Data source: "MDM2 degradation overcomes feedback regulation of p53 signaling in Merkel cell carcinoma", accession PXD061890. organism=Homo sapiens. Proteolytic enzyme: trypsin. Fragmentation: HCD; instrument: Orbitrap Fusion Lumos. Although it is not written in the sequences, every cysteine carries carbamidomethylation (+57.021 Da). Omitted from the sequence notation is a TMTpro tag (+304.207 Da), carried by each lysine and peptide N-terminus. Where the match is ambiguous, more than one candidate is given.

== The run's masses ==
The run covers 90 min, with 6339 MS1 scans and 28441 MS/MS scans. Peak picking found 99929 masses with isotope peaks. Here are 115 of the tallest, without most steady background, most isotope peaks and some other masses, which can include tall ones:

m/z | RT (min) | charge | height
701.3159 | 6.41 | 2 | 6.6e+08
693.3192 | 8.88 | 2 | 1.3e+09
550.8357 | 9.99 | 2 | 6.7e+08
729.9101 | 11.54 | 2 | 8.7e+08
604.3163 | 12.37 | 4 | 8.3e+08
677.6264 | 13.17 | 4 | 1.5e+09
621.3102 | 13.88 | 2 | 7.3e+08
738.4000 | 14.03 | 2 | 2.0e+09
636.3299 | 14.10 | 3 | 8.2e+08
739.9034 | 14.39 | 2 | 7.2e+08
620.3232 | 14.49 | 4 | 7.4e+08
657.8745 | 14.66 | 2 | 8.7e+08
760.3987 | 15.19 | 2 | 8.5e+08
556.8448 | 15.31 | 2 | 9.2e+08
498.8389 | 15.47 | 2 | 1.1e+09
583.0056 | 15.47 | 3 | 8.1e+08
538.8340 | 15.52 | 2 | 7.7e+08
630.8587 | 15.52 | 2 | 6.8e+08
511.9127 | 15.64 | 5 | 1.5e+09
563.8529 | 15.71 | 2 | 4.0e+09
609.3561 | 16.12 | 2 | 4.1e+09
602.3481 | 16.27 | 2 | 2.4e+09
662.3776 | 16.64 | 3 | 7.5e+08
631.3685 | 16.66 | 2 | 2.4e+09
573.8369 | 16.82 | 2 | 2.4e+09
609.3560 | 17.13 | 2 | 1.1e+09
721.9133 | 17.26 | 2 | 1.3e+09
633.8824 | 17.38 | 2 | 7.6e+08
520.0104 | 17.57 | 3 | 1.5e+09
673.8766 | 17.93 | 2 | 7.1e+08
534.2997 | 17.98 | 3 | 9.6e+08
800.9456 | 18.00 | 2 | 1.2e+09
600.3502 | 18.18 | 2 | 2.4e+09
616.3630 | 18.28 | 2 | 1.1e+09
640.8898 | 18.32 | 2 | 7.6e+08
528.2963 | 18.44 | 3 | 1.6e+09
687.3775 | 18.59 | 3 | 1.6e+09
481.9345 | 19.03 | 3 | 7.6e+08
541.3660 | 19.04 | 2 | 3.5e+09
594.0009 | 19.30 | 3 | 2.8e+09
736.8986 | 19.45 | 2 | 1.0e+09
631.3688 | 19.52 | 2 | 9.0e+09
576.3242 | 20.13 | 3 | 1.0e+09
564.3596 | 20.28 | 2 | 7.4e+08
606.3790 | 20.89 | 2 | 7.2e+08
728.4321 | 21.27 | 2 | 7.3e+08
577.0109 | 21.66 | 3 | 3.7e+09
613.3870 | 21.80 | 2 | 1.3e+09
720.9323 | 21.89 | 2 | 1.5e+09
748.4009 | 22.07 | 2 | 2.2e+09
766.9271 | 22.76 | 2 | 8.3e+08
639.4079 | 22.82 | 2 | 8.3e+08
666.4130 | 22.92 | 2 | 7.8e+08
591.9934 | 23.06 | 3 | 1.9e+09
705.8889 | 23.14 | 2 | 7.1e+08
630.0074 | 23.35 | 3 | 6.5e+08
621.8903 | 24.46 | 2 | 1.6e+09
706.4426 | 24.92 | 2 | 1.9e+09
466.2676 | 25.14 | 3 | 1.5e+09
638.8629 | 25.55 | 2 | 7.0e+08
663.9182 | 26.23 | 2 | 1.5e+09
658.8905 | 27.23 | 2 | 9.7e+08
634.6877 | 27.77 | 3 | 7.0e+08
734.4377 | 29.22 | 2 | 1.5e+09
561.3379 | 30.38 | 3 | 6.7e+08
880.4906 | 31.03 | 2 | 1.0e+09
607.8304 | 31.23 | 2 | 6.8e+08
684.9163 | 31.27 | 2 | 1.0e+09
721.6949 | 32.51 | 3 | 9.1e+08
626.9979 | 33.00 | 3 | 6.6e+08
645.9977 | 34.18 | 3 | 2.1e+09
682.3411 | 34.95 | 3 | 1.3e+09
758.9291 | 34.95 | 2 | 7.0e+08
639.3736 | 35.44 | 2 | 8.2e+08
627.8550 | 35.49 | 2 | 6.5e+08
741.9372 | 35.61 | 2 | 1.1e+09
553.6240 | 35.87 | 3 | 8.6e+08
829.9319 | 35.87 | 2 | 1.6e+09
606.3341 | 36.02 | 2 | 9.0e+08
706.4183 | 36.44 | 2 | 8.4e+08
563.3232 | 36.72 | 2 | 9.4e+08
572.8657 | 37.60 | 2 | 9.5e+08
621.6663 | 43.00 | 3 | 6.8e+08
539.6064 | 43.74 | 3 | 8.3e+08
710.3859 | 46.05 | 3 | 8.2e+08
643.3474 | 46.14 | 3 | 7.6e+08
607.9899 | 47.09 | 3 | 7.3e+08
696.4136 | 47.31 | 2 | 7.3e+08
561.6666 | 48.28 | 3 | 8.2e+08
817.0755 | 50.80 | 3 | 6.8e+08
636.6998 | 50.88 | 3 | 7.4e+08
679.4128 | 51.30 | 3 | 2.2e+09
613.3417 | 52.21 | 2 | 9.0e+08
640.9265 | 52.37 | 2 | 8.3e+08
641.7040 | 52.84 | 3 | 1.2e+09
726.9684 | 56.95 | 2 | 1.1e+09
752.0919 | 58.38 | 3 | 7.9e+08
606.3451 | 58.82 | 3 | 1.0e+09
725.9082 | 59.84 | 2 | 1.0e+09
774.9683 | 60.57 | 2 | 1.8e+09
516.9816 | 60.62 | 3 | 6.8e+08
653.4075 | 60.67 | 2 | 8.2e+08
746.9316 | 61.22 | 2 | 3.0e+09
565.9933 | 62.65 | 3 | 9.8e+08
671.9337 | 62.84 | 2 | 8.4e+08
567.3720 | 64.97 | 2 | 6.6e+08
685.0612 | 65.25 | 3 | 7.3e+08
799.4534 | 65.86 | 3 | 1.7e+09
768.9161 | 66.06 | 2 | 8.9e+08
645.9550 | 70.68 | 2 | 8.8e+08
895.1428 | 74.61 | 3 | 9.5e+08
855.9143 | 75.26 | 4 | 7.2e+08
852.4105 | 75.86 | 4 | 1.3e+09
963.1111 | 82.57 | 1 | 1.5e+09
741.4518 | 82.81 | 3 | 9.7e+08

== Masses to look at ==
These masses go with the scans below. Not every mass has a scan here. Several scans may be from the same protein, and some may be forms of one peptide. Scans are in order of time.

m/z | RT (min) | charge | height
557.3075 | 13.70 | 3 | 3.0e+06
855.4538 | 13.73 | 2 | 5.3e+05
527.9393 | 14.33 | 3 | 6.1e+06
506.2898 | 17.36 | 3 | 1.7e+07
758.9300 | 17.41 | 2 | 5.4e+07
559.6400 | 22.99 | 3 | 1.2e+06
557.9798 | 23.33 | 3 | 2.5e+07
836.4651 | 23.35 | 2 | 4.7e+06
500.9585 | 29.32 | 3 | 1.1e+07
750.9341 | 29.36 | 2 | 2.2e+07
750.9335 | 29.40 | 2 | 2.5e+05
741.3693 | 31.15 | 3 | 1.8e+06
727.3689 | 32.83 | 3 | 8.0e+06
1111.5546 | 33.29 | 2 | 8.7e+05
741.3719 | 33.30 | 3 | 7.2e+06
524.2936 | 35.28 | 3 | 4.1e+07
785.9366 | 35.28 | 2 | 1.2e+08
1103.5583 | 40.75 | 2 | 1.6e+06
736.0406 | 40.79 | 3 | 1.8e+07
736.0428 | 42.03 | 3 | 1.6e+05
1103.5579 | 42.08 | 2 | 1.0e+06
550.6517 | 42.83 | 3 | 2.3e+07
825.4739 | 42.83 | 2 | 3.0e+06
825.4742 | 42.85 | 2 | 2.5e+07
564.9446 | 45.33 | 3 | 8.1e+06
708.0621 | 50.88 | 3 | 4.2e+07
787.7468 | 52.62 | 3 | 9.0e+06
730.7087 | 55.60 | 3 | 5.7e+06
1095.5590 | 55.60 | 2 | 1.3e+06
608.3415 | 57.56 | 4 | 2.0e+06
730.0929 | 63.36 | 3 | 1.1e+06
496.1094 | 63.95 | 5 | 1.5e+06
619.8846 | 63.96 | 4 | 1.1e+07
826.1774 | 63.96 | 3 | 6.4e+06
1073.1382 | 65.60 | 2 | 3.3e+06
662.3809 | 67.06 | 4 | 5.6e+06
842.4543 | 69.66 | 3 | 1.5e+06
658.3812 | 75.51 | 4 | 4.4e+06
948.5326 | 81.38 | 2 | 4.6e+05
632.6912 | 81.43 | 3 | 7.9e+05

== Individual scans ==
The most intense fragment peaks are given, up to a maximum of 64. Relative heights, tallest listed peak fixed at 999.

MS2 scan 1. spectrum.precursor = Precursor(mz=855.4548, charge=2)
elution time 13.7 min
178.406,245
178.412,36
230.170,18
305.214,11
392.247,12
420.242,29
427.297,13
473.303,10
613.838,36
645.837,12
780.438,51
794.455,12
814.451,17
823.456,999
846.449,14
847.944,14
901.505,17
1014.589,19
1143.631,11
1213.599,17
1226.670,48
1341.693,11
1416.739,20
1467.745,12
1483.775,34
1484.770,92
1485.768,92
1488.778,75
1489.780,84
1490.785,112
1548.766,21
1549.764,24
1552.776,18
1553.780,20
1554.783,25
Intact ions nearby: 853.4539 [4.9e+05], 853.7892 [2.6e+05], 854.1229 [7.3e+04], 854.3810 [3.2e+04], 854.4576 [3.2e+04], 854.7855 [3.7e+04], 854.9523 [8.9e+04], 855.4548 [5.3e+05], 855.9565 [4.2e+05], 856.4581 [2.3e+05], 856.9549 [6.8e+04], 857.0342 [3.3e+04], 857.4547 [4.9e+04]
Identified fragments: no assignments
Peptide: unassigned

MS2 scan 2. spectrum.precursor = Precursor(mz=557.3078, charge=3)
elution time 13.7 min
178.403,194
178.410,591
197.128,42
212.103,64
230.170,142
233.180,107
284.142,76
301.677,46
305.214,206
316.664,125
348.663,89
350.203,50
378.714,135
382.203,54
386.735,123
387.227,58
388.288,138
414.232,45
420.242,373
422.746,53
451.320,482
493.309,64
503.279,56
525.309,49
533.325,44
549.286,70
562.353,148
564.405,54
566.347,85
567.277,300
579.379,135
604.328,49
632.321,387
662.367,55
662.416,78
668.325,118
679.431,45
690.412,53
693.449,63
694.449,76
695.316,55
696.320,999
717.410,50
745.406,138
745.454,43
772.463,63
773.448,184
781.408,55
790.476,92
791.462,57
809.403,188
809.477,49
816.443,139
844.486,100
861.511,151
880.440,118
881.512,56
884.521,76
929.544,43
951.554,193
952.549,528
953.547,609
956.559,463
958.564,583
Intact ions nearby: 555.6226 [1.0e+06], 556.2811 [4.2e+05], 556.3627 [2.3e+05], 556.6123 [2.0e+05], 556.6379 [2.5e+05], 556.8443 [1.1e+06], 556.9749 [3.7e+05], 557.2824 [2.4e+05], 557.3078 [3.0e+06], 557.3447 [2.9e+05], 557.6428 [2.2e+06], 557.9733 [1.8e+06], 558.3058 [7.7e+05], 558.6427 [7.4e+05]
Identified fragments: 305.214: cleaved tag; 386.735: y4-18(2+); 387.227: y4-17(2+); 420.242: b1; 422.746: y5-17(2+); 451.320: y1; 503.279: b2-64; 562.353: y2-17; 567.277: b2; 579.379: y2; 632.321: b3-64; 662.416: y3; 668.325: a3; 696.320: b3; 745.406: b4-64; 772.463: y4-18; 773.448: y4-17; 781.408: a4; 790.476: y4; 809.403: b4; 816.443: b5-64; 844.486: y5-17; 861.511: y5; 880.440: b5
Peptide: DM(ox)EIAQT(-h2o)QK
How sure: 0.90

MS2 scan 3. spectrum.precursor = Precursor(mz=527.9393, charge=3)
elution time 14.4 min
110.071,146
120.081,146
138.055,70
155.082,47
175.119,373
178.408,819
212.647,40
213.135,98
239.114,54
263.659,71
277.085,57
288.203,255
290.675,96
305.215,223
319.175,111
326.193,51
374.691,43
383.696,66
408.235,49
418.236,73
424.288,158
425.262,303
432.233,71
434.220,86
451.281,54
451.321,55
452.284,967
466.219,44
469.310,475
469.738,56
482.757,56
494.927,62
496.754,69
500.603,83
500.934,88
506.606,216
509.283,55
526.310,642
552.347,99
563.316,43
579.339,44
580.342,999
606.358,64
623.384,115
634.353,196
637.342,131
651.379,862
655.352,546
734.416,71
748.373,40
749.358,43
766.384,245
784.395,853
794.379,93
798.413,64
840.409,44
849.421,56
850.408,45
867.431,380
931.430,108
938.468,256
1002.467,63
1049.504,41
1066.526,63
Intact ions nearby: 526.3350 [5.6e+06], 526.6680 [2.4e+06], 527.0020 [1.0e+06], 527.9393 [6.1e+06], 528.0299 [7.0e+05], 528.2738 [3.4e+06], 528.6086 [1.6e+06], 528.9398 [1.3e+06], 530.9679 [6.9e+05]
Identified fragments: 110.071: imm(H); 120.081: imm(F); 175.119: y1; 213.135: y3(2+); 239.114: internal TH; 263.659: y4(2+); 277.085: internal M(ox)E; 288.203: y2; 305.215: cleaved tag; 319.175: y5-18(2+); 383.696: y6-18(2+); 408.235: y3-17; 424.288: a1; 425.262: y3; 434.220: y7-64(2+); 452.284: b1; 466.219: y7(2+); 506.606: p-64(3+); 509.283: y4-17; 526.310: y4; 552.347: a2; 563.316: b2-17; 580.342: b2; 623.384: a3; 634.353: b3-17; 637.342: y5-18; 651.379: b3; 655.352: y5; 734.416: b4-64; 766.384: y6-18; 784.395: y6; 798.413: b4; 867.431: y7-64; 931.430: y7; 938.468: y8-64; 1002.467: y8; 1066.526: y9-64
Peptide: FQAM(ox)EETHLR
How sure: 0.99

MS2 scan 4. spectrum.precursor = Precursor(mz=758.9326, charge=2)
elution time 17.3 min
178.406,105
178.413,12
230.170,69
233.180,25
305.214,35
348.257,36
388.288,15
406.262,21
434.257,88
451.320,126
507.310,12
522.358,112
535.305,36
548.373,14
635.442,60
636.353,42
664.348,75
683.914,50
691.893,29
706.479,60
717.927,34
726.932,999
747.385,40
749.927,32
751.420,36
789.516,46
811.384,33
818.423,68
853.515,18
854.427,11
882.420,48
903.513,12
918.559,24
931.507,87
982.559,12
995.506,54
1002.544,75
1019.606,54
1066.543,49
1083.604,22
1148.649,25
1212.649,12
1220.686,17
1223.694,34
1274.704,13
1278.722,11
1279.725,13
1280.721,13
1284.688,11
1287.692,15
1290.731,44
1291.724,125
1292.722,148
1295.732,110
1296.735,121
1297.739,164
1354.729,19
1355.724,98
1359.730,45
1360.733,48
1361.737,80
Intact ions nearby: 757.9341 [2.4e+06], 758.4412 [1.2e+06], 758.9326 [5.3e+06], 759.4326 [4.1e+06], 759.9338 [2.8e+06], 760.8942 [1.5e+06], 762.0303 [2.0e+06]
Identified fragments: 305.214: cleaved tag; 406.262: a1; 434.257: b1; 451.320: y1; 507.310: a2; 522.358: y2; 535.305: b2; 635.442: y3; 636.353: a3; 664.348: b3; 706.479: y4; 726.932: p-64(2+); 747.385: b4-64; 749.927: p-18(2+); 789.516: y5-64; 811.384: b4; 818.423: b5-64; 853.515: y5; 854.427: a5; 882.420: b5; 918.559: y6-64; 931.507: b6-64; 982.559: y6; 995.506: b6; 1002.544: b7-64; 1019.606: y7-64; 1066.543: b7; 1083.604: y7
Peptide: ETEM(ox)ALAK
How sure: 0.99

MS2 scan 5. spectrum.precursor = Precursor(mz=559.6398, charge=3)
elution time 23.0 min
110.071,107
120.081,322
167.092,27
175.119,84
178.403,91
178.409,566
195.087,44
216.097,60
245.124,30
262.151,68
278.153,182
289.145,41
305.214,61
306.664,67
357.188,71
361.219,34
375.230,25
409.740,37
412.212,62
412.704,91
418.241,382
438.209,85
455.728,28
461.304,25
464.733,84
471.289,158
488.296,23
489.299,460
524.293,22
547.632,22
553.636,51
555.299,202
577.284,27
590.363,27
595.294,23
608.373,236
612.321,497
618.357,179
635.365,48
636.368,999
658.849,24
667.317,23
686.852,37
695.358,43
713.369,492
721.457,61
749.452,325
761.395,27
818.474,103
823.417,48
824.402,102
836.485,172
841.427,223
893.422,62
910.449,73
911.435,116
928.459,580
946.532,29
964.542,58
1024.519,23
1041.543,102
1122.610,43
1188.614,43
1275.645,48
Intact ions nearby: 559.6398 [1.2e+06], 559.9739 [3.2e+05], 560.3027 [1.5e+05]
Identified fragments: 110.071: imm(H); 120.081: imm(F); 167.092: internal GH-28; 175.119: y1; 195.087: internal GH; 216.097: internal SQ; 245.124: y2-17; 262.151: y2; 278.153: y5(2+); 305.214: cleaved tag; 306.664: y6(2+); 357.188: y7(2+); 361.219: y3; 412.212: y8-18(2+); 412.704: y8-17(2+); 418.241: y4; 455.728: y9-18(2+); 461.304: a2; 464.733: y9(2+); 471.289: b2-18; 489.299: b2; 553.636: p-18(3+); 555.299: y5; 595.294: y6-17; 608.373: a3; 612.321: y6; 618.357: b3-18; 636.368: b3; 658.849: b10(2+); 695.358: y7-18; 713.369: y7; 721.457: a4; 749.452: b4; 818.474: b5-18; 823.417: y8-18; 824.402: y8-17; 836.485: b5; 841.427: y8; 910.449: y9-18; 911.435: y9-17; 928.459: y9; 946.532: b6-18; 964.542: b6; 1024.519: y10-17; 1041.543: y10; 1122.610: b8; 1188.614: y11; 1275.645: y12
Peptide: PSFLSQTGHGVSR
How sure: 0.99

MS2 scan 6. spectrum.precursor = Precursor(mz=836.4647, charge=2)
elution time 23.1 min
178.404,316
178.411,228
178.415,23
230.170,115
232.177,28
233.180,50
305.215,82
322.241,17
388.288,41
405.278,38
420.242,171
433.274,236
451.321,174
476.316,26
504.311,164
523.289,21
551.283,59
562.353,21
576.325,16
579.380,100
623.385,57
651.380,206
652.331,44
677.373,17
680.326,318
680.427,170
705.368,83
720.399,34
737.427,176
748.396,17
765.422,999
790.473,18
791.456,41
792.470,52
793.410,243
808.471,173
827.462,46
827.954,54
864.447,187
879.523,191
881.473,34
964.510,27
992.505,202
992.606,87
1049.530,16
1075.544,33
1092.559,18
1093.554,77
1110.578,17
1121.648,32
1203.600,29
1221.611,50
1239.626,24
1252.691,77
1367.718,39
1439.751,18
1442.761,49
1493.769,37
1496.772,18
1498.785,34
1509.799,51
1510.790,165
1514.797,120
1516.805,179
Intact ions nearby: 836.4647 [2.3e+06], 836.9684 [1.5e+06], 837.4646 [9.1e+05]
Compared with scan 2, the neutral mass is about 2.01 Da heavier. The peaks in common include scan 2's b1, y1 and y2.
Identified fragments: 305.215: cleaved tag; 420.242: b1; 451.321: y1; 523.289: a2; 551.283: b2; 562.353: y2-17; 579.380: y2; 652.331: a3; 680.326: b3; 680.427: y3; 790.473: y4-18; 791.456: y4-17; 793.410: b4; 827.462: p-18(2+); 827.954: p-17(2+); 864.447: b5; 879.523: y5; 964.510: a6; 992.505: b6; 992.606: y6; 1075.544: b7-18; 1093.554: b7; 1121.648: y7; 1203.600: b8-18; 1221.611: b8; 1252.691: y8
Peptide: DMEIAQTQK
How sure: 0.99

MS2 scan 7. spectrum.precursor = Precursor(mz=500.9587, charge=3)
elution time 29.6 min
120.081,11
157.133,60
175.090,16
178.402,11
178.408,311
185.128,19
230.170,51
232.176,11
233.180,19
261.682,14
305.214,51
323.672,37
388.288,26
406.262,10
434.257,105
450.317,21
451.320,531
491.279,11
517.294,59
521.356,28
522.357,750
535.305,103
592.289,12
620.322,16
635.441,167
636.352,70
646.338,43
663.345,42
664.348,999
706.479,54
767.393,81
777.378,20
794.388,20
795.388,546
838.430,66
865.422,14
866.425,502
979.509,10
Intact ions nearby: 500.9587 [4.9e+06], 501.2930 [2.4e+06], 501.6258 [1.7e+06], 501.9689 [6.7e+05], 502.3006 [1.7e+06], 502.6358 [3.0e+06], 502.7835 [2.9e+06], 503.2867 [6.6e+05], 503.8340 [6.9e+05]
Relative to scan 4, this peptide measures about 16.00 Da lighter. Shared peaks include that scan's b1, b2, b3, y1, y2, y3 and y4. Moved by the same mass: scan 4's b4 to 795.388, b5 to 866.425, b6 to 979.509.
Identified fragments: 157.133: internal AL-28; 185.128: internal AL; 261.682: y2(2+); 305.214: cleaved tag; 406.262: a1; 434.257: b1; 451.320: y1; 517.294: b2-18; 522.357: y2; 535.305: b2; 635.441: y3; 636.352: a3; 646.338: b3-18; 664.348: b3; 706.479: y4; 767.393: a4; 777.378: b4-18; 795.388: b4; 838.430: a5; 866.425: b5; 979.509: b6
Peptide: ETEMALAK
How sure: 0.99

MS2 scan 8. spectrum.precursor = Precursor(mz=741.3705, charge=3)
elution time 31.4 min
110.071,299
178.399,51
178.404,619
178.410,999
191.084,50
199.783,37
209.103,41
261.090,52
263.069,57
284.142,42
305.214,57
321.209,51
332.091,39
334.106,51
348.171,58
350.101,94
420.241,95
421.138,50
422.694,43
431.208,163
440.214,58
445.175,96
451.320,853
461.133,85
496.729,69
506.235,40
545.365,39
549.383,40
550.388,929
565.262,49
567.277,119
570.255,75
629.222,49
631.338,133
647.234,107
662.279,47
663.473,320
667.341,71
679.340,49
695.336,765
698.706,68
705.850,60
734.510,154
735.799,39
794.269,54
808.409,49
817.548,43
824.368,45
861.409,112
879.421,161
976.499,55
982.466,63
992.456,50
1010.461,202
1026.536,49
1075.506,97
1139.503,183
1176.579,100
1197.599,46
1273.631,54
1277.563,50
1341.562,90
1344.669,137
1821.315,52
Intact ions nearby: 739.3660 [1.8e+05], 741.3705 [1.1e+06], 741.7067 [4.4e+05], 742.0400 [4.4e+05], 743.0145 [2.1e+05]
Identified fragments: 261.090: internal ME; 263.069: internal DM(ox); 305.214: cleaved tag; 332.091: internal SDM(ox)-18; 334.106: internal DM(ox)A; 350.101: internal SDM(ox); 420.241: b1; 421.138: internal SDM(ox)A; 445.175: internal PSME; 451.320: y1; 550.388: y2; 567.277: b2; 631.338: b3-64; 647.234: internal PSMESD; 663.473: y3; 667.341: a3; 695.336: b3; 734.510: y4; 817.548: y5-64; 861.409: b5-18; 879.421: b5; 982.466: a6; 992.456: b6-18; 1010.461: b6; 1075.506: b7-64; 1139.503: b7; 1277.563: b9-64; 1341.562: b9
Peptide: DM(ox)QPSMESDM(ox)ALVK
How sure: 0.99

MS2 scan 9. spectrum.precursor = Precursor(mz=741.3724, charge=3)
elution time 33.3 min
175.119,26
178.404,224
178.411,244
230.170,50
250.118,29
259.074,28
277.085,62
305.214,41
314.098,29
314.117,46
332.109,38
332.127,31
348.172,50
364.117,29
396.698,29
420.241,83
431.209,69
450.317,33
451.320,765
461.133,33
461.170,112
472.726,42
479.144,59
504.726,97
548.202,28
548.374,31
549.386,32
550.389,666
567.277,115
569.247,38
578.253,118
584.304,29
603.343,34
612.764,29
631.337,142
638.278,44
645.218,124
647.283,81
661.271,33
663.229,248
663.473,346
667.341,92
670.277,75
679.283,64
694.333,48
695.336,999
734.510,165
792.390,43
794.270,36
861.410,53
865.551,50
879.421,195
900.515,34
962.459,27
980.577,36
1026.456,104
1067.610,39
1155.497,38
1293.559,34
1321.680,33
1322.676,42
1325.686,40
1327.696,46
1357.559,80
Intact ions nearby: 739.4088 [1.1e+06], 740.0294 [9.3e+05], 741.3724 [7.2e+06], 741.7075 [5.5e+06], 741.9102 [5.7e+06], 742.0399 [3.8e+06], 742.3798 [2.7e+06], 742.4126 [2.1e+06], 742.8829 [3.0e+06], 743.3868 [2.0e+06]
The same precursor as scan 8, but 2 min later. A modification may sit on another residue here, which would move the fragments between the two sites. Shared peaks include scan 8's b1, b2, b3, b5, y1, y2, y3 and y4.
Identified fragments: 259.074: internal M(ox)E-18; 277.085: internal M(ox)E; 305.214: cleaved tag; 314.098: internal ESD-18; 314.117: internal PSM(ox)-18; 332.109: internal ESD; 332.127: internal PSM(ox); 364.117: internal SM(ox)E; 420.241: b1; 451.320: y1; 461.170: internal PSM(ox)E; 479.144: internal M(ox)ESD; 548.202: internal PSM(ox)ES; 550.389: y2; 567.277: b2; 631.337: b3-64; 663.229: internal PSM(ox)ESD; 663.473: y3; 667.341: a3; 695.336: b3; 734.510: y4; 792.390: b4; 861.410: b5-18; 865.551: y5; 879.421: b5; 962.459: b6-64; 980.577: y6; 1026.456: b6; 1067.610: y7; 1155.497: b7; 1293.559: b9-64; 1325.686: y9-18; 1357.559: b9
Peptide: DM(ox)QPSM(ox)ESDMALVK
How sure: 0.99

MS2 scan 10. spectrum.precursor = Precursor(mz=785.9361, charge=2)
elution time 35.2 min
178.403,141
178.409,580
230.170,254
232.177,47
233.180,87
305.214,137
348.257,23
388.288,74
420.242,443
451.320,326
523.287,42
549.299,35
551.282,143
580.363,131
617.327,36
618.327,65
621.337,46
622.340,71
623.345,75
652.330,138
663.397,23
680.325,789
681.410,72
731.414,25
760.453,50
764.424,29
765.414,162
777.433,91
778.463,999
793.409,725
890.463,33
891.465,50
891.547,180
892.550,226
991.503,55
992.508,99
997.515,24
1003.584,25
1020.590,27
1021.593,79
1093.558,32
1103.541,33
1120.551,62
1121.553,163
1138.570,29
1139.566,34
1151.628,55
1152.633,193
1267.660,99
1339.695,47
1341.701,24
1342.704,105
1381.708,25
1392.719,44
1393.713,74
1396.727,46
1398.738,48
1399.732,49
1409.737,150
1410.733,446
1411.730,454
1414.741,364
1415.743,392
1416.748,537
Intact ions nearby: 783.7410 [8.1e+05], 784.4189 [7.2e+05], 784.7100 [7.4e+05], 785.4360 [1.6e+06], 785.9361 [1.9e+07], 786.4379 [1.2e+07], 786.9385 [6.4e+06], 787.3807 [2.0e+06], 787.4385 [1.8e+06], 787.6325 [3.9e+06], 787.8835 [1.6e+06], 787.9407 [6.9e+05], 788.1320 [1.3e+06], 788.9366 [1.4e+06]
Identified fragments: 305.214: cleaved tag; 420.242: b1; 451.320: y1; 523.287: a2; 551.282: b2; 580.363: y2; 652.330: a3; 663.397: y3-18; 680.325: b3; 681.410: y3; 760.453: y4-18; 765.414: a4; 778.463: y4; 793.409: b4; 890.463: b5; 891.547: y5; 991.503: b6; 1020.590: y6; 1120.551: b7; 1151.628: y7
Peptide: DMELPTEK
How sure: 0.99

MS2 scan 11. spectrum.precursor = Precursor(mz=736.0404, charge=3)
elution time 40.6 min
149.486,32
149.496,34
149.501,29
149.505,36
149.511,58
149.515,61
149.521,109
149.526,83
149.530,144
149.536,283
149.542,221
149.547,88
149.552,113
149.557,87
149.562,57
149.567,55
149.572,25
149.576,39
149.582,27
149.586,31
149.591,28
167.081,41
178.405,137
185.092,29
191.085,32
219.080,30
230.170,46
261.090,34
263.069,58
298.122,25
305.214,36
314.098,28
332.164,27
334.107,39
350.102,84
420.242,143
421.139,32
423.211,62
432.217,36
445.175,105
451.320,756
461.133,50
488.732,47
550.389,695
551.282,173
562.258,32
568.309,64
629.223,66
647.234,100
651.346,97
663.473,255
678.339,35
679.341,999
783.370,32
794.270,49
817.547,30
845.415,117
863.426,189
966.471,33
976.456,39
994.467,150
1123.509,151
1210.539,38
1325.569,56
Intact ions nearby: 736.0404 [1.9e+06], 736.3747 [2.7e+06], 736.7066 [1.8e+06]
Compared with scan 8, this peptide measures about 15.99 Da lighter. Recurring here: that scan's b1, y1, y2 and y3. Shifted by that mass: that scan's b2 to 551.282, b3 to 679.341, b5 to 863.426, b6 to 994.467, b7 to 1123.509.
Identified fragments: 167.081: internal PS-18; 185.092: internal PS; 191.085: internal SM-28; 219.080: internal SM; 261.090: internal ME; 263.069: internal DM(ox); 305.214: cleaved tag; 332.164: internal M(ox)AL; 334.107: internal DM(ox)A; 350.102: internal SDM(ox); 420.242: b1; 421.139: internal SDM(ox)A; 445.175: internal PSME; 451.320: y1; 550.389: y2; 551.282: b2; 647.234: internal PSMESD; 651.346: a3; 663.473: y3; 679.341: b3; 817.547: y5-64; 845.415: b5-18; 863.426: b5; 966.471: a6; 976.456: b6-18; 994.467: b6; 1123.509: b7; 1210.539: b8; 1325.569: b9
Peptide: DMQPSMESDM(ox)ALVK
How sure: 0.99

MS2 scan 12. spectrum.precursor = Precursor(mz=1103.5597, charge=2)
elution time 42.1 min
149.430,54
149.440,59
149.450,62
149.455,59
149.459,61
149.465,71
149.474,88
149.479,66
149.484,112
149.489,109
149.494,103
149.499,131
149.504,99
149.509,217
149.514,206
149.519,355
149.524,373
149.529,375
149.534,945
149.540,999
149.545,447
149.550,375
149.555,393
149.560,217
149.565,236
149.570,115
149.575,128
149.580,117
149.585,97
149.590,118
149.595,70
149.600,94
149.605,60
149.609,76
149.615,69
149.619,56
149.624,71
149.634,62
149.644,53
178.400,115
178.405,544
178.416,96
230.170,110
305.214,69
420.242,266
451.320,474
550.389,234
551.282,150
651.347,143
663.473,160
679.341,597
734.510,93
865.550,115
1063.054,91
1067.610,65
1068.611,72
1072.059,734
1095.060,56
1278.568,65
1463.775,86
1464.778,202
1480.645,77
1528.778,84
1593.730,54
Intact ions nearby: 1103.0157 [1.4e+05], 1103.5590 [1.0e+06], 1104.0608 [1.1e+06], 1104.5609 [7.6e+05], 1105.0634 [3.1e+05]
Same neutral mass as scan 11, in a different charge state, but 2 min later. A modification may sit on another residue here, which would move the fragments between the two sites. The peaks in common include that scan's b1, b2, b3, y1, y2 and y3.
Identified fragments: 305.214: cleaved tag; 420.242: b1; 451.320: y1; 550.389: y2; 551.282: b2; 651.347: a3; 663.473: y3; 679.341: b3; 734.510: y4; 865.550: y5; 1067.610: y7; 1068.611: y7 13C; 1463.775: y11-64
Peptide: DMQPSM(ox)ESDMALVK
How sure: 0.99

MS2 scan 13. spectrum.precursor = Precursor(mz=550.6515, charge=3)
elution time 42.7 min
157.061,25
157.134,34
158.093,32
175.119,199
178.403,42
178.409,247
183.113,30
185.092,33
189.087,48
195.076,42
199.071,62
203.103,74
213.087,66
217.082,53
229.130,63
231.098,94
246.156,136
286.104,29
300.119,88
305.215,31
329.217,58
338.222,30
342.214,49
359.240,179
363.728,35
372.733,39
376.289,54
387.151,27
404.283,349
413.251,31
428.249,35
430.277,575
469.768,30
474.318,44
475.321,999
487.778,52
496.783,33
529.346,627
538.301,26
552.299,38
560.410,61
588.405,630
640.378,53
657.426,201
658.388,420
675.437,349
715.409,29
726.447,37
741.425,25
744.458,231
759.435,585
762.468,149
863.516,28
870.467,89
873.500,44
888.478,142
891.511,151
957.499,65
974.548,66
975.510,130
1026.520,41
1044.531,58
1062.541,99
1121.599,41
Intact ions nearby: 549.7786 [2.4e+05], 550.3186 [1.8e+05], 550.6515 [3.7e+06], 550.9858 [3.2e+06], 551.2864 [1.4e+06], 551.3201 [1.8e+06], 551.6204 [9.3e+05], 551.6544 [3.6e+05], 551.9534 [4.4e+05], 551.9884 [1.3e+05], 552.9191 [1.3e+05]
Identified fragments: 158.093: y1-17; 175.119: y1; 189.087: internal SE-28; 199.071: internal SE-18; 203.103: internal ET-28; 213.087: internal ET-18; 217.082: internal SE; 229.130: y2-17; 231.098: internal ET; 246.156: y2; 305.215: cleaved tag; 342.214: y3-17; 359.240: y3; 376.289: a1; 404.283: b1; 413.251: y4-17; 430.277: y4; 475.321: b2; 529.346: y5; 560.410: a3; 588.405: b3; 640.378: y6-18; 657.426: b4-18; 658.388: y6; 675.437: b4; 741.425: y7-18; 744.458: b5-18; 759.435: y7; 762.468: b5; 863.516: a6; 870.467: y8-18; 873.500: b6-18; 888.478: y8; 891.511: b6; 957.499: y9-18; 974.548: b7-18; 975.510: y9; 1044.531: y10-18; 1062.541: y10; 1121.599: b8
Peptide: VALSSETEVALAR
How sure: 0.99

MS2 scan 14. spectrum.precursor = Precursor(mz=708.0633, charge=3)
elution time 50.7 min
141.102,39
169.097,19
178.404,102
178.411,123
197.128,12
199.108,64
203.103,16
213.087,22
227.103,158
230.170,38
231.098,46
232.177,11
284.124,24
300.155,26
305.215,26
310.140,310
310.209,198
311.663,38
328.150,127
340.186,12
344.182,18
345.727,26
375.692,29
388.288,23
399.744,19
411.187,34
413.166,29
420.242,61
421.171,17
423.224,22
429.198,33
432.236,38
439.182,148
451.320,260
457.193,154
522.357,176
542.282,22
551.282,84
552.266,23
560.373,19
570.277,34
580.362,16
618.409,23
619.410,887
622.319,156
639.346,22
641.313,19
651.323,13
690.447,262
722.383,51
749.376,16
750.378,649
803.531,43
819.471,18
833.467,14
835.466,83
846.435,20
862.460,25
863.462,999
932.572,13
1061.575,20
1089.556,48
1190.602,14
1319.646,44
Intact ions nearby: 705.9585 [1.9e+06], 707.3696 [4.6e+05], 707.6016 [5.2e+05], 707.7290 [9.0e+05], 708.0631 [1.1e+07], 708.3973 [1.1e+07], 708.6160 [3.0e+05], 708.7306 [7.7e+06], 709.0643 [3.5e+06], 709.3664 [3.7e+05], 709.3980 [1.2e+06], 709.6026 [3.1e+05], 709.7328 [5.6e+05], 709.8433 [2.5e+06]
Identified fragments: 141.102: internal AP-28; 169.097: internal AP; 199.108: internal PE-28; 203.103: internal ET-28; 213.087: internal ET-18; 227.103: internal PE; 231.098: internal ET; 305.215: cleaved tag; 310.140: internal PET-18; 310.209: y3(2+); 328.150: internal PET; 340.186: internal LPE; 344.182: internal TEI; 345.727: y4(2+); 420.242: b1; 451.320: y1; 457.193: internal PETE; 522.357: y2; 551.282: b2; 570.277: internal PETEI; 619.410: y3; 622.319: b3; 641.313: internal PETEIA; 690.447: y4; 722.383: a4; 750.378: b4; 803.531: y5; 835.466: a5; 846.435: b5-17; 863.462: b5; 932.572: y6; 1089.556: b7; 1190.602: b8; 1319.646: b9
Peptide: DMAQLPETEIAPAK
How sure: 0.99

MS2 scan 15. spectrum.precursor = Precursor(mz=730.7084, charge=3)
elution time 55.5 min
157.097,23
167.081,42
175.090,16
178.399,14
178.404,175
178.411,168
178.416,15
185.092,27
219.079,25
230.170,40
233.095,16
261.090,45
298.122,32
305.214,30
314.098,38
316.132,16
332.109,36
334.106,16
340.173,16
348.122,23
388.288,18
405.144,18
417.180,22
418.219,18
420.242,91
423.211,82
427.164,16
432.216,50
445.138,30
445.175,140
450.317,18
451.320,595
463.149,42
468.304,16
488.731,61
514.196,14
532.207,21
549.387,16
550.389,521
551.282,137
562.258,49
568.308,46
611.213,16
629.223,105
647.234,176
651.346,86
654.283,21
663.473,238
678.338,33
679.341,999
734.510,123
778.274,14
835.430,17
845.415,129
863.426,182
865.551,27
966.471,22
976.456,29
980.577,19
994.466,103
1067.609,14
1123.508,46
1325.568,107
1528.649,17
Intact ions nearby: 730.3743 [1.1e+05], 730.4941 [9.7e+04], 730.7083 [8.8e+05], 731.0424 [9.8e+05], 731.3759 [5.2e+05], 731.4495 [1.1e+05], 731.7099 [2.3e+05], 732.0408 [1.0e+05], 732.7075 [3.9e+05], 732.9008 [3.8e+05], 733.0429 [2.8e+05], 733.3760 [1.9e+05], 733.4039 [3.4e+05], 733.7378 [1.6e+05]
Against scan 11, the neutral mass is about 16.00 Da lighter. Shared peaks include that scan's b3, b5, b6, b7, b9, y1, y2 and y3.
Identified fragments: 157.097: internal PS-28; 167.081: internal PS-18; 185.092: internal PS; 219.079: internal SM; 233.095: internal ME-28; 261.090: internal ME; 298.122: internal PSM-18; 305.214: cleaved tag; 314.098: internal ESD-18; 316.132: internal PSM; 332.109: internal ESD; 334.106: internal SDM; 348.122: internal SME; 405.144: internal SDMA; 420.242: b1; 445.175: internal PSME; 451.320: y1; 463.149: internal MESD; 532.207: internal PSMES; 550.389: y2; 551.282: b2; 647.234: internal PSMESD; 651.346: a3; 663.473: y3; 679.341: b3; 734.510: y4; 835.430: a5; 845.415: b5-18; 863.426: b5; 865.551: y5; 966.471: a6; 976.456: b6-18; 980.577: y6; 994.466: b6; 1067.609: y7; 1123.508: b7; 1325.568: b9
Peptide: DMQPSMESDMALVK
How sure: 0.99

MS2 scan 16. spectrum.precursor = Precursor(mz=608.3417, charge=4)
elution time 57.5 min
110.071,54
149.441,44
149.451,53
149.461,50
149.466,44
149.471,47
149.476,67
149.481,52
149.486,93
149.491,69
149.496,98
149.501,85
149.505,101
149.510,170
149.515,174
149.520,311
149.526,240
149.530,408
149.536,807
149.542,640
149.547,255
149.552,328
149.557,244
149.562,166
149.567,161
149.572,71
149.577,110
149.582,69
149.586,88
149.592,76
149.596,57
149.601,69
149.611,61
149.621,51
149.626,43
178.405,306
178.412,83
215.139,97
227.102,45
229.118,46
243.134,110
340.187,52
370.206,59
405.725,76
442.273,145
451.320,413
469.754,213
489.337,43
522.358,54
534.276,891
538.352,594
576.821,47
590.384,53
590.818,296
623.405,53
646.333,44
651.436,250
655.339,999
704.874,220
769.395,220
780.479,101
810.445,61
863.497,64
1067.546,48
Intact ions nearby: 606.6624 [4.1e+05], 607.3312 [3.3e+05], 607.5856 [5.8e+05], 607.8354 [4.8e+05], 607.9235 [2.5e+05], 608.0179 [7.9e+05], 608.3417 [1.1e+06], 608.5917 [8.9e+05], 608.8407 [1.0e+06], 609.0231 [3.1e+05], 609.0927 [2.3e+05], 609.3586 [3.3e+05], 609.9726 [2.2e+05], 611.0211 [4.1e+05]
Identified fragments: 110.071: imm(H); 215.139: internal EI-28; 227.102: internal PE; 229.118: internal EV; 243.134: internal EI; 370.206: b4(2+); 405.725: b5(2+); 442.273: b1; 451.320: y1; 469.754: b6(2+); 534.276: b7(2+); 538.352: y2; 590.818: b8(2+); 646.333: b9-18(2+); 651.436: y3; 655.339: b9(2+); 704.874: b10(2+); 769.395: b11(2+); 780.479: y4; 810.445: b5; 1067.546: b7
Peptide: HPEAAQEIEVELELSK
How sure: 0.99

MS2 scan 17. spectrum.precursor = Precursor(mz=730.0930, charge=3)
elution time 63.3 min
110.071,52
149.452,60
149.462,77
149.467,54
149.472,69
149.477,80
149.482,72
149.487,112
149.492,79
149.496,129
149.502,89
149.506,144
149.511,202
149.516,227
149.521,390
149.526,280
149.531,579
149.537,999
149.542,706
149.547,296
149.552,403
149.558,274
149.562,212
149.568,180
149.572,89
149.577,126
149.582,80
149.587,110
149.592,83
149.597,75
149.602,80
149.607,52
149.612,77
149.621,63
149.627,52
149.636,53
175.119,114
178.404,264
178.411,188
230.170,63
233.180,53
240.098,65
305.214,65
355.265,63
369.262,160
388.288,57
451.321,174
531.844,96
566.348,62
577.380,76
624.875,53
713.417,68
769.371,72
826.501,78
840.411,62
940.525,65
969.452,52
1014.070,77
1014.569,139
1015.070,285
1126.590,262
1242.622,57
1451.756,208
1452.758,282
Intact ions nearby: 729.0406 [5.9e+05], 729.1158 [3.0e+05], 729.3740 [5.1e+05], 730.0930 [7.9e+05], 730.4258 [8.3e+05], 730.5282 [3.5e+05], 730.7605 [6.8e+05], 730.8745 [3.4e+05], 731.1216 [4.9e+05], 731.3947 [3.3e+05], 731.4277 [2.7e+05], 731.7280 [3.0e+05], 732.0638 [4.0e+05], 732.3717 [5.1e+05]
Identified fragments: 175.119: y1; 305.214: cleaved tag; 369.262: b1(2+); 531.844: b4(2+); 624.875: b6(2+); 940.525: y7; 1126.590: y9; 1451.756: y12; 1452.758: y12 13C
Peptide: KPLDGEYFTLQIR
How sure: 0.90

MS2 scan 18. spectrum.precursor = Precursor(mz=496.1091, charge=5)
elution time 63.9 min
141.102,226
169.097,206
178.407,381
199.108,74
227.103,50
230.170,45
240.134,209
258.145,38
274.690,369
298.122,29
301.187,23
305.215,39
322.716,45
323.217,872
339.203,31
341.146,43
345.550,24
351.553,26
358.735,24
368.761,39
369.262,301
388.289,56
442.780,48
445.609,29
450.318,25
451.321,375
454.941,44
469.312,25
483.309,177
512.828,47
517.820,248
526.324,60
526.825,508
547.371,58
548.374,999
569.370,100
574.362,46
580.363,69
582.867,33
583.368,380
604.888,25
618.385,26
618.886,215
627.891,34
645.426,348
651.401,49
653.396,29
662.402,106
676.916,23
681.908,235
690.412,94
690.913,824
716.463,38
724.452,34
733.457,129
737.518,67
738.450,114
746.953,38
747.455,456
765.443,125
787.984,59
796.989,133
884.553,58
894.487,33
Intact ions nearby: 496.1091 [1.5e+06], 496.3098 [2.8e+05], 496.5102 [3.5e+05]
Identified fragments: 141.102: internal PA-28; 169.097: internal PA; 240.134: internal PAA; 258.145: internal SGL; 274.690: y2(2+); 305.215: cleaved tag; 323.217: y3(2+); 339.203: internal VPAA; 358.735: y4(2+); 369.262: b1(2+); 442.780: y6(2+); 451.321: y1; 483.309: b3(2+); 517.820: b4-18(2+); 526.825: b4(2+); 548.374: y2; 574.362: b5-18(2+); 583.368: b5(2+); 618.886: b6(2+); 645.426: y3; 653.396: b7-18(2+); 662.402: b7(2+); 681.908: b8-18(2+); 690.913: b8(2+); 716.463: y4; 737.518: b1; 738.450: b9-18(2+); 747.455: b9(2+); 787.984: b10-18(2+); 796.989: b10(2+); 884.553: y6
Peptide: KPMSLASGLVPAAPPK
How sure: 0.99

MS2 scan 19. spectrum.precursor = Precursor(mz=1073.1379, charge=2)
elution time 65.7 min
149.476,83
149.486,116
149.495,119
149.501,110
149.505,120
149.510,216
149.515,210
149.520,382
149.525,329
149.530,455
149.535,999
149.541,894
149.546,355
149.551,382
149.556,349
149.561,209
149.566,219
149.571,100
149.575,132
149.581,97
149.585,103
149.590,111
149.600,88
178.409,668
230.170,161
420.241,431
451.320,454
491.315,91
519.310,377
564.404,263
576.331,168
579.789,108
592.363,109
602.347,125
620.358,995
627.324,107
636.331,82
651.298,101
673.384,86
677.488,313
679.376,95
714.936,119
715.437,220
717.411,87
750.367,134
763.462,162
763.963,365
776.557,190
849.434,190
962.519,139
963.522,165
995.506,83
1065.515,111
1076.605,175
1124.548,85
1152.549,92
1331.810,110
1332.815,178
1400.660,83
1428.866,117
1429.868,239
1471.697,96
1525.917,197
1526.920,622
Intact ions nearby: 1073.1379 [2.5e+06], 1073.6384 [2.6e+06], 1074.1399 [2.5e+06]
Identified fragments: 420.241: b1; 451.320: y1; 491.315: a2; 519.310: b2; 564.404: y2; 592.363: a3; 602.347: b3-18; 620.358: b3; 651.298: internal PPPETE; 677.488: y3; 714.936: y10(2+); 717.411: b4; 763.462: y11(2+); 776.557: y4; 1331.810: y9; 1332.815: y9 13C; 1428.866: y10; 1525.917: y11
Peptide: DVTPPPETEVVLIK
How sure: 0.99
Probable second peptide in the scan: NEQAFEEVFQNANFR [z=2] - 995.506: y8; 1124.548: y9; 1152.549: b7; 1400.660: y11; 1471.697: y12

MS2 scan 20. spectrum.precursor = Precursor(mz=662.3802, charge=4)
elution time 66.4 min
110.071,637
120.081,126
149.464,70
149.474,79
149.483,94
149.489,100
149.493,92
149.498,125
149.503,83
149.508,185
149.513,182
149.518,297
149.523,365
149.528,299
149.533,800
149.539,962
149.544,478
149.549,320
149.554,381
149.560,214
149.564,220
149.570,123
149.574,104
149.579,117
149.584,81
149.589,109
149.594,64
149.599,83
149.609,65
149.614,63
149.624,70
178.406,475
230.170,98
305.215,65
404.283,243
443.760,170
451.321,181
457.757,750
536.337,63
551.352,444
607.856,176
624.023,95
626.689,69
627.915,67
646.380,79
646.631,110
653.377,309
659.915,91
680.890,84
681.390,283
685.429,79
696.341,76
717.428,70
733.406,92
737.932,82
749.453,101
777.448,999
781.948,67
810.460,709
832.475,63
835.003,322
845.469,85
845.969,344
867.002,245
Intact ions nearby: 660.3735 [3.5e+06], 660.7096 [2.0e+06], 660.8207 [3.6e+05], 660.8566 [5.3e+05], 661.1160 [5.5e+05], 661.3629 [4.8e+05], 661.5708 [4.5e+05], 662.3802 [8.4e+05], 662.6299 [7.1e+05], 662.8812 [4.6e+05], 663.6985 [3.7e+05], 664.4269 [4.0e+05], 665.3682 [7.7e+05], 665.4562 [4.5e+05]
Identified fragments: 110.071: imm(H); 120.081: imm(F); 305.215: cleaved tag; 404.283: b1; 451.321: y1; 457.757: b5(2+); 551.352: b2; 624.023: y14(3+); 627.915: y9-64(2+); 646.380: p-64(4+); 646.631: p-64(4+) 13C; 659.915: y9(2+); 685.429: y10-64(2+); 717.428: y10(2+); 749.453: a4; 777.448: b4; 781.948: y11(2+); 810.460: y12(2+); 835.003: y13-64(2+); 867.002: y13(2+)
Peptide: VFPEHIGEDVLRPAM(ox)LAK
How sure: 0.99

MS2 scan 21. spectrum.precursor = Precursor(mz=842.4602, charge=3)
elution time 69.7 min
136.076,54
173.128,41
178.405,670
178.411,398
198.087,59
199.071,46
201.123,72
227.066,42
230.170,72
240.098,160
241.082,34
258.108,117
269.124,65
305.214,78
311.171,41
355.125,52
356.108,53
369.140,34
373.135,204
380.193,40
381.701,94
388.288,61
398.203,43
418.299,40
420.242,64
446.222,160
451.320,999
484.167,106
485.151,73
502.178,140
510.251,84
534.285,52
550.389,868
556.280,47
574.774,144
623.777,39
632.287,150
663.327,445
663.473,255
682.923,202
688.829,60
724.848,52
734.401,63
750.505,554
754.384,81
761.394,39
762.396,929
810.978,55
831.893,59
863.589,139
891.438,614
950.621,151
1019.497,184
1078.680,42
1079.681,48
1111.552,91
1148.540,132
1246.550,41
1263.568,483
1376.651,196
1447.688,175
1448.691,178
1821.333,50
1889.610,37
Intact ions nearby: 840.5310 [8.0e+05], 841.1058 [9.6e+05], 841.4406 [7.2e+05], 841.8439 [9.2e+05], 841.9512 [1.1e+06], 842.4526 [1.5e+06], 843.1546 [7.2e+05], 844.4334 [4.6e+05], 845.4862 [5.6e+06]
Identified fragments: 173.128: internal SL-28; 201.123: internal SL; 240.098: internal EQ-18; 258.108: internal EQ; 305.214: cleaved tag; 355.125: internal QED-18; 373.135: internal QED; 420.242: b1; 451.320: y1; 502.178: internal EQED; 534.285: b2; 550.389: y2; 663.327: b3; 663.473: y3; 734.401: a4; 750.505: y4; 762.396: b4; 863.589: y5; 891.438: b5; 950.621: y6; 1019.497: b6; 1078.680: y7; 1079.681: y7 13C; 1148.540: b7; 1246.550: b8-17; 1263.568: b8; 1376.651: b9; 1447.688: b10; 1448.691: b10 13C
Peptide: DNEVEQEDLAQSLSLVK
How sure: 0.99

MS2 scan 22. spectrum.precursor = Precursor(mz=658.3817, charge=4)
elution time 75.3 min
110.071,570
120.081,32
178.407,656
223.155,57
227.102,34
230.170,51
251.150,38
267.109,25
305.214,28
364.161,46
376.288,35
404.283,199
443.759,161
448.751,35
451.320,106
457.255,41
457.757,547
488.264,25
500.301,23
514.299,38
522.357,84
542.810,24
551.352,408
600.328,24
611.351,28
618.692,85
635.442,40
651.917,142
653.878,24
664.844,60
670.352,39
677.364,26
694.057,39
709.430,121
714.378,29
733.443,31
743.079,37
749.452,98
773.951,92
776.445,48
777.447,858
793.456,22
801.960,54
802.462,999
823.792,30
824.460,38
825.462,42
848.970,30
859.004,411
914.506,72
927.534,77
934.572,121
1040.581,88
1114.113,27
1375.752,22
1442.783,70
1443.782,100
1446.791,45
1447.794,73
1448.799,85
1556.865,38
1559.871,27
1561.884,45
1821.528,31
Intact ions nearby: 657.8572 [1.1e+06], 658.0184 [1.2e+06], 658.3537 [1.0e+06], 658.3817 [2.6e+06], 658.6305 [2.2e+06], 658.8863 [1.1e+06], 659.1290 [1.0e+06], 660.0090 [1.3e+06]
Compared with scan 20, this peptide measures about 15.99 Da lighter. Shared peaks include that scan's b1, b2, b4, b5(2+) and y1. Shifted by that mass, divided by the ion's charge: scan 20's y9(2+) to 651.917, y10(2+) to 709.430, y11(2+) to 773.951, y12(2+) to 802.462, y13(2+) to 859.004.
Identified fragments: 110.071: imm(H); 120.081: imm(F); 223.155: internal HI-28; 227.102: internal PE; 251.150: internal HI; 267.109: internal EH; 305.214: cleaved tag; 364.161: internal PEH; 376.288: a1; 404.283: b1; 448.751: b5-18(2+); 451.320: y1; 457.757: b5(2+); 514.299: b6(2+); 522.357: y2; 542.810: b7(2+); 551.352: b2; 618.692: y14(3+); 635.442: y3; 651.917: y9(2+); 653.878: p-18(4+); 664.844: b9(2+); 694.057: y16(3+); 709.430: y10(2+); 714.378: b10(2+); 743.079: y17(3+); 749.452: y4-17; 773.951: y11(2+); 777.447: b4; 793.456: y12-18(2+); 802.462: y12(2+); 848.970: b12(2+); 859.004: y13(2+); 914.506: b5; 927.534: y14(2+); 934.572: y6; 1040.581: y16(2+); 1114.113: y17(2+)
Peptide: VFPEHIGEDVLRPAMLAK
How sure: 0.99

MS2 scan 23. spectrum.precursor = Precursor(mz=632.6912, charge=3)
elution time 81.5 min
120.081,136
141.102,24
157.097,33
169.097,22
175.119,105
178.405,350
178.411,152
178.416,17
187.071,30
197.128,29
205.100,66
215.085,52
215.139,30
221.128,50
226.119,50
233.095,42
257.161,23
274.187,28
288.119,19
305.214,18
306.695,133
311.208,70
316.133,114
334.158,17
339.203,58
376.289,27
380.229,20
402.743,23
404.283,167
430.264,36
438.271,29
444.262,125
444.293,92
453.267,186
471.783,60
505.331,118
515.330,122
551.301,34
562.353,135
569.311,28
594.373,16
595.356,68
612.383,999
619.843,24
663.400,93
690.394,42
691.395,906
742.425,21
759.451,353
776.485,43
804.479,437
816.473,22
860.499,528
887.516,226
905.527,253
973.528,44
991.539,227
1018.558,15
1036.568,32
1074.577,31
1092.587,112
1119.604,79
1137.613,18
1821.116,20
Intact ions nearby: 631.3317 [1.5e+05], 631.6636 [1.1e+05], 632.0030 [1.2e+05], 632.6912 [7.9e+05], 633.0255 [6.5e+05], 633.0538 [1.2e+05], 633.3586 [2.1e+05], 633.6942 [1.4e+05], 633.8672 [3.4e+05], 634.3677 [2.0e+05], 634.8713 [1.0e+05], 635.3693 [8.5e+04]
Identified fragments: 120.081: imm(F); 141.102: internal PA-28; 169.097: internal PA; 175.119: y1; 187.071: internal GE; 197.128: internal LT-18; 205.100: internal TM-28; 215.085: internal TM-18; 215.139: internal LT; 226.119: internal PAG; 233.095: internal TM; 257.161: y2-17; 274.187: y2; 288.119: internal TGE; 305.214: cleaved tag; 306.695: y6(2+); 339.203: internal PAGI; 376.289: a1; 380.229: y7(2+); 404.283: b1; 438.271: internal PAGIV; 444.293: y4; 505.331: b2; 515.330: y5; 562.353: b3; 595.356: y6-17; 612.383: y6; 663.400: a4; 691.395: b4; 742.425: y7-17; 759.451: y7; 776.485: a5; 804.479: b5; 860.499: y8; 887.516: b6-18; 905.527: b6; 973.528: y9-18; 991.539: y9; 1018.558: b7-18; 1036.568: b7; 1074.577: y10-18; 1092.587: y10; 1119.604: b8-18; 1137.613: b8
Peptide: VTGELTMTFPAGIVR
How sure: 0.99

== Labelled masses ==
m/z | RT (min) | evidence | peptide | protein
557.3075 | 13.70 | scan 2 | DM(ox)EIAQT(-h2o)QK | MAP4
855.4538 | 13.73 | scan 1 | no label | -
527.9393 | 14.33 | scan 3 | FQAM(ox)EETHLR | FCHO1
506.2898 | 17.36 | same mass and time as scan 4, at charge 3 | ETEM(ox)ALAK | MAP4
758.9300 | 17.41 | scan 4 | ETEM(ox)ALAK | MAP4
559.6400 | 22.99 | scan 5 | PSFLSQTGHGVSR | FCHO1
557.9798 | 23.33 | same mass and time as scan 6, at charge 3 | DMEIAQTQK | MAP4
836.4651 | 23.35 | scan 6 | DMEIAQTQK | MAP4
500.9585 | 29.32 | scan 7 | ETEMALAK | MAP4
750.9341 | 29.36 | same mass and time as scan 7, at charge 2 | ETEMALAK | MAP4
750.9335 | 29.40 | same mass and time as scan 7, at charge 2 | ETEMALAK | MAP4
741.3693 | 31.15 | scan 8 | DM(ox)QPSMESDM(ox)ALVK | MAP4
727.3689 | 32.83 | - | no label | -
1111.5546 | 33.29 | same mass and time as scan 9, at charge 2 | DM(ox)QPSM(ox)ESDMALVK | MAP4
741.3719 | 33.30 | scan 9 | DM(ox)QPSM(ox)ESDMALVK | MAP4
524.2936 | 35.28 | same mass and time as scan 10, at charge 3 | DMELPTEK | MAP4
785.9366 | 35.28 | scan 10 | DMELPTEK | MAP4
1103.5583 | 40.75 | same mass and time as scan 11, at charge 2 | DMQPSMESDM(ox)ALVK | MAP4
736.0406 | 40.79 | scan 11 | DMQPSMESDM(ox)ALVK | MAP4
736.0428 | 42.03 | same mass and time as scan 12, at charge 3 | DMQPSM(ox)ESDMALVK | MAP4
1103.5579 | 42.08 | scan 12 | DMQPSM(ox)ESDMALVK | MAP4
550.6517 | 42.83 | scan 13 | VALSSETEVALAR | MAP4
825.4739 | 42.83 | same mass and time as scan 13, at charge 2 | VALSSETEVALAR | MAP4
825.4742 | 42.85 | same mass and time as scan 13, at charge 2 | VALSSETEVALAR | MAP4
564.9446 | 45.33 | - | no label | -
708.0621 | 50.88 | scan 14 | DMAQLPETEIAPAK | MAP4
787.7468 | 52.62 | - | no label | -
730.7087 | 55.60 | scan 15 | DMQPSMESDMALVK | MAP4
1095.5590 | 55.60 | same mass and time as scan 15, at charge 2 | DMQPSMESDMALVK | MAP4
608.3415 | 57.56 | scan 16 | HPEAAQEIEVELELSK | KIFBP
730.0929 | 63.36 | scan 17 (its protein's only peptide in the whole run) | KPLDGEYFTLQIR | TP53 (rests on one peptide)
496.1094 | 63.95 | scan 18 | KPMSLASGLVPAAPPK | MAP4
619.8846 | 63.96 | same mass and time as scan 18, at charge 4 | KPMSLASGLVPAAPPK | MAP4
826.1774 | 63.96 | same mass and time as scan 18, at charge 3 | KPMSLASGLVPAAPPK | MAP4
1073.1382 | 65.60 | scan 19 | DVTPPPETEVVLIK | MAP4
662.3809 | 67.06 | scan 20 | VFPEHIGEDVLRPAM(ox)LAK | KIFBP
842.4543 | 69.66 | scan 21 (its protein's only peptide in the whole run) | DNEVEQEDLAQSLSLVK | AKAP13 (rests on one peptide)
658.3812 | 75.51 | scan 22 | VFPEHIGEDVLRPAMLAK | KIFBP
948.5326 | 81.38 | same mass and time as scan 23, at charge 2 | VTGELTMTFPAGIVR | FCHO1
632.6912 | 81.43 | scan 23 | VTGELTMTFPAGIVR | FCHO1

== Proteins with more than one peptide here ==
- Scans 2, 4, 6, 7, 8, 9, 10, 11, 12, 13, 14, 15, 18 and 19: 8 peptides of Microtubule-associated protein 4 (MAP4, P27816). These scans cover residues 255-262, 291-312, 436-448, 477-490, 519-532, 591-599 and 739-754 of its 1152 residues.
- Scans 3, 5 and 23: 3 peptides of F-BAR domain only protein 1 (FCHO1, O14526). These scans cover residues 200-209, 601-613 and 651-665 of its 889 residues.
- Scans 16, 20 and 22: 2 peptides of KIF-binding protein (KIFBP, Q96EK5). These scans cover residues 530-547 and 586-601 of its 621 residues.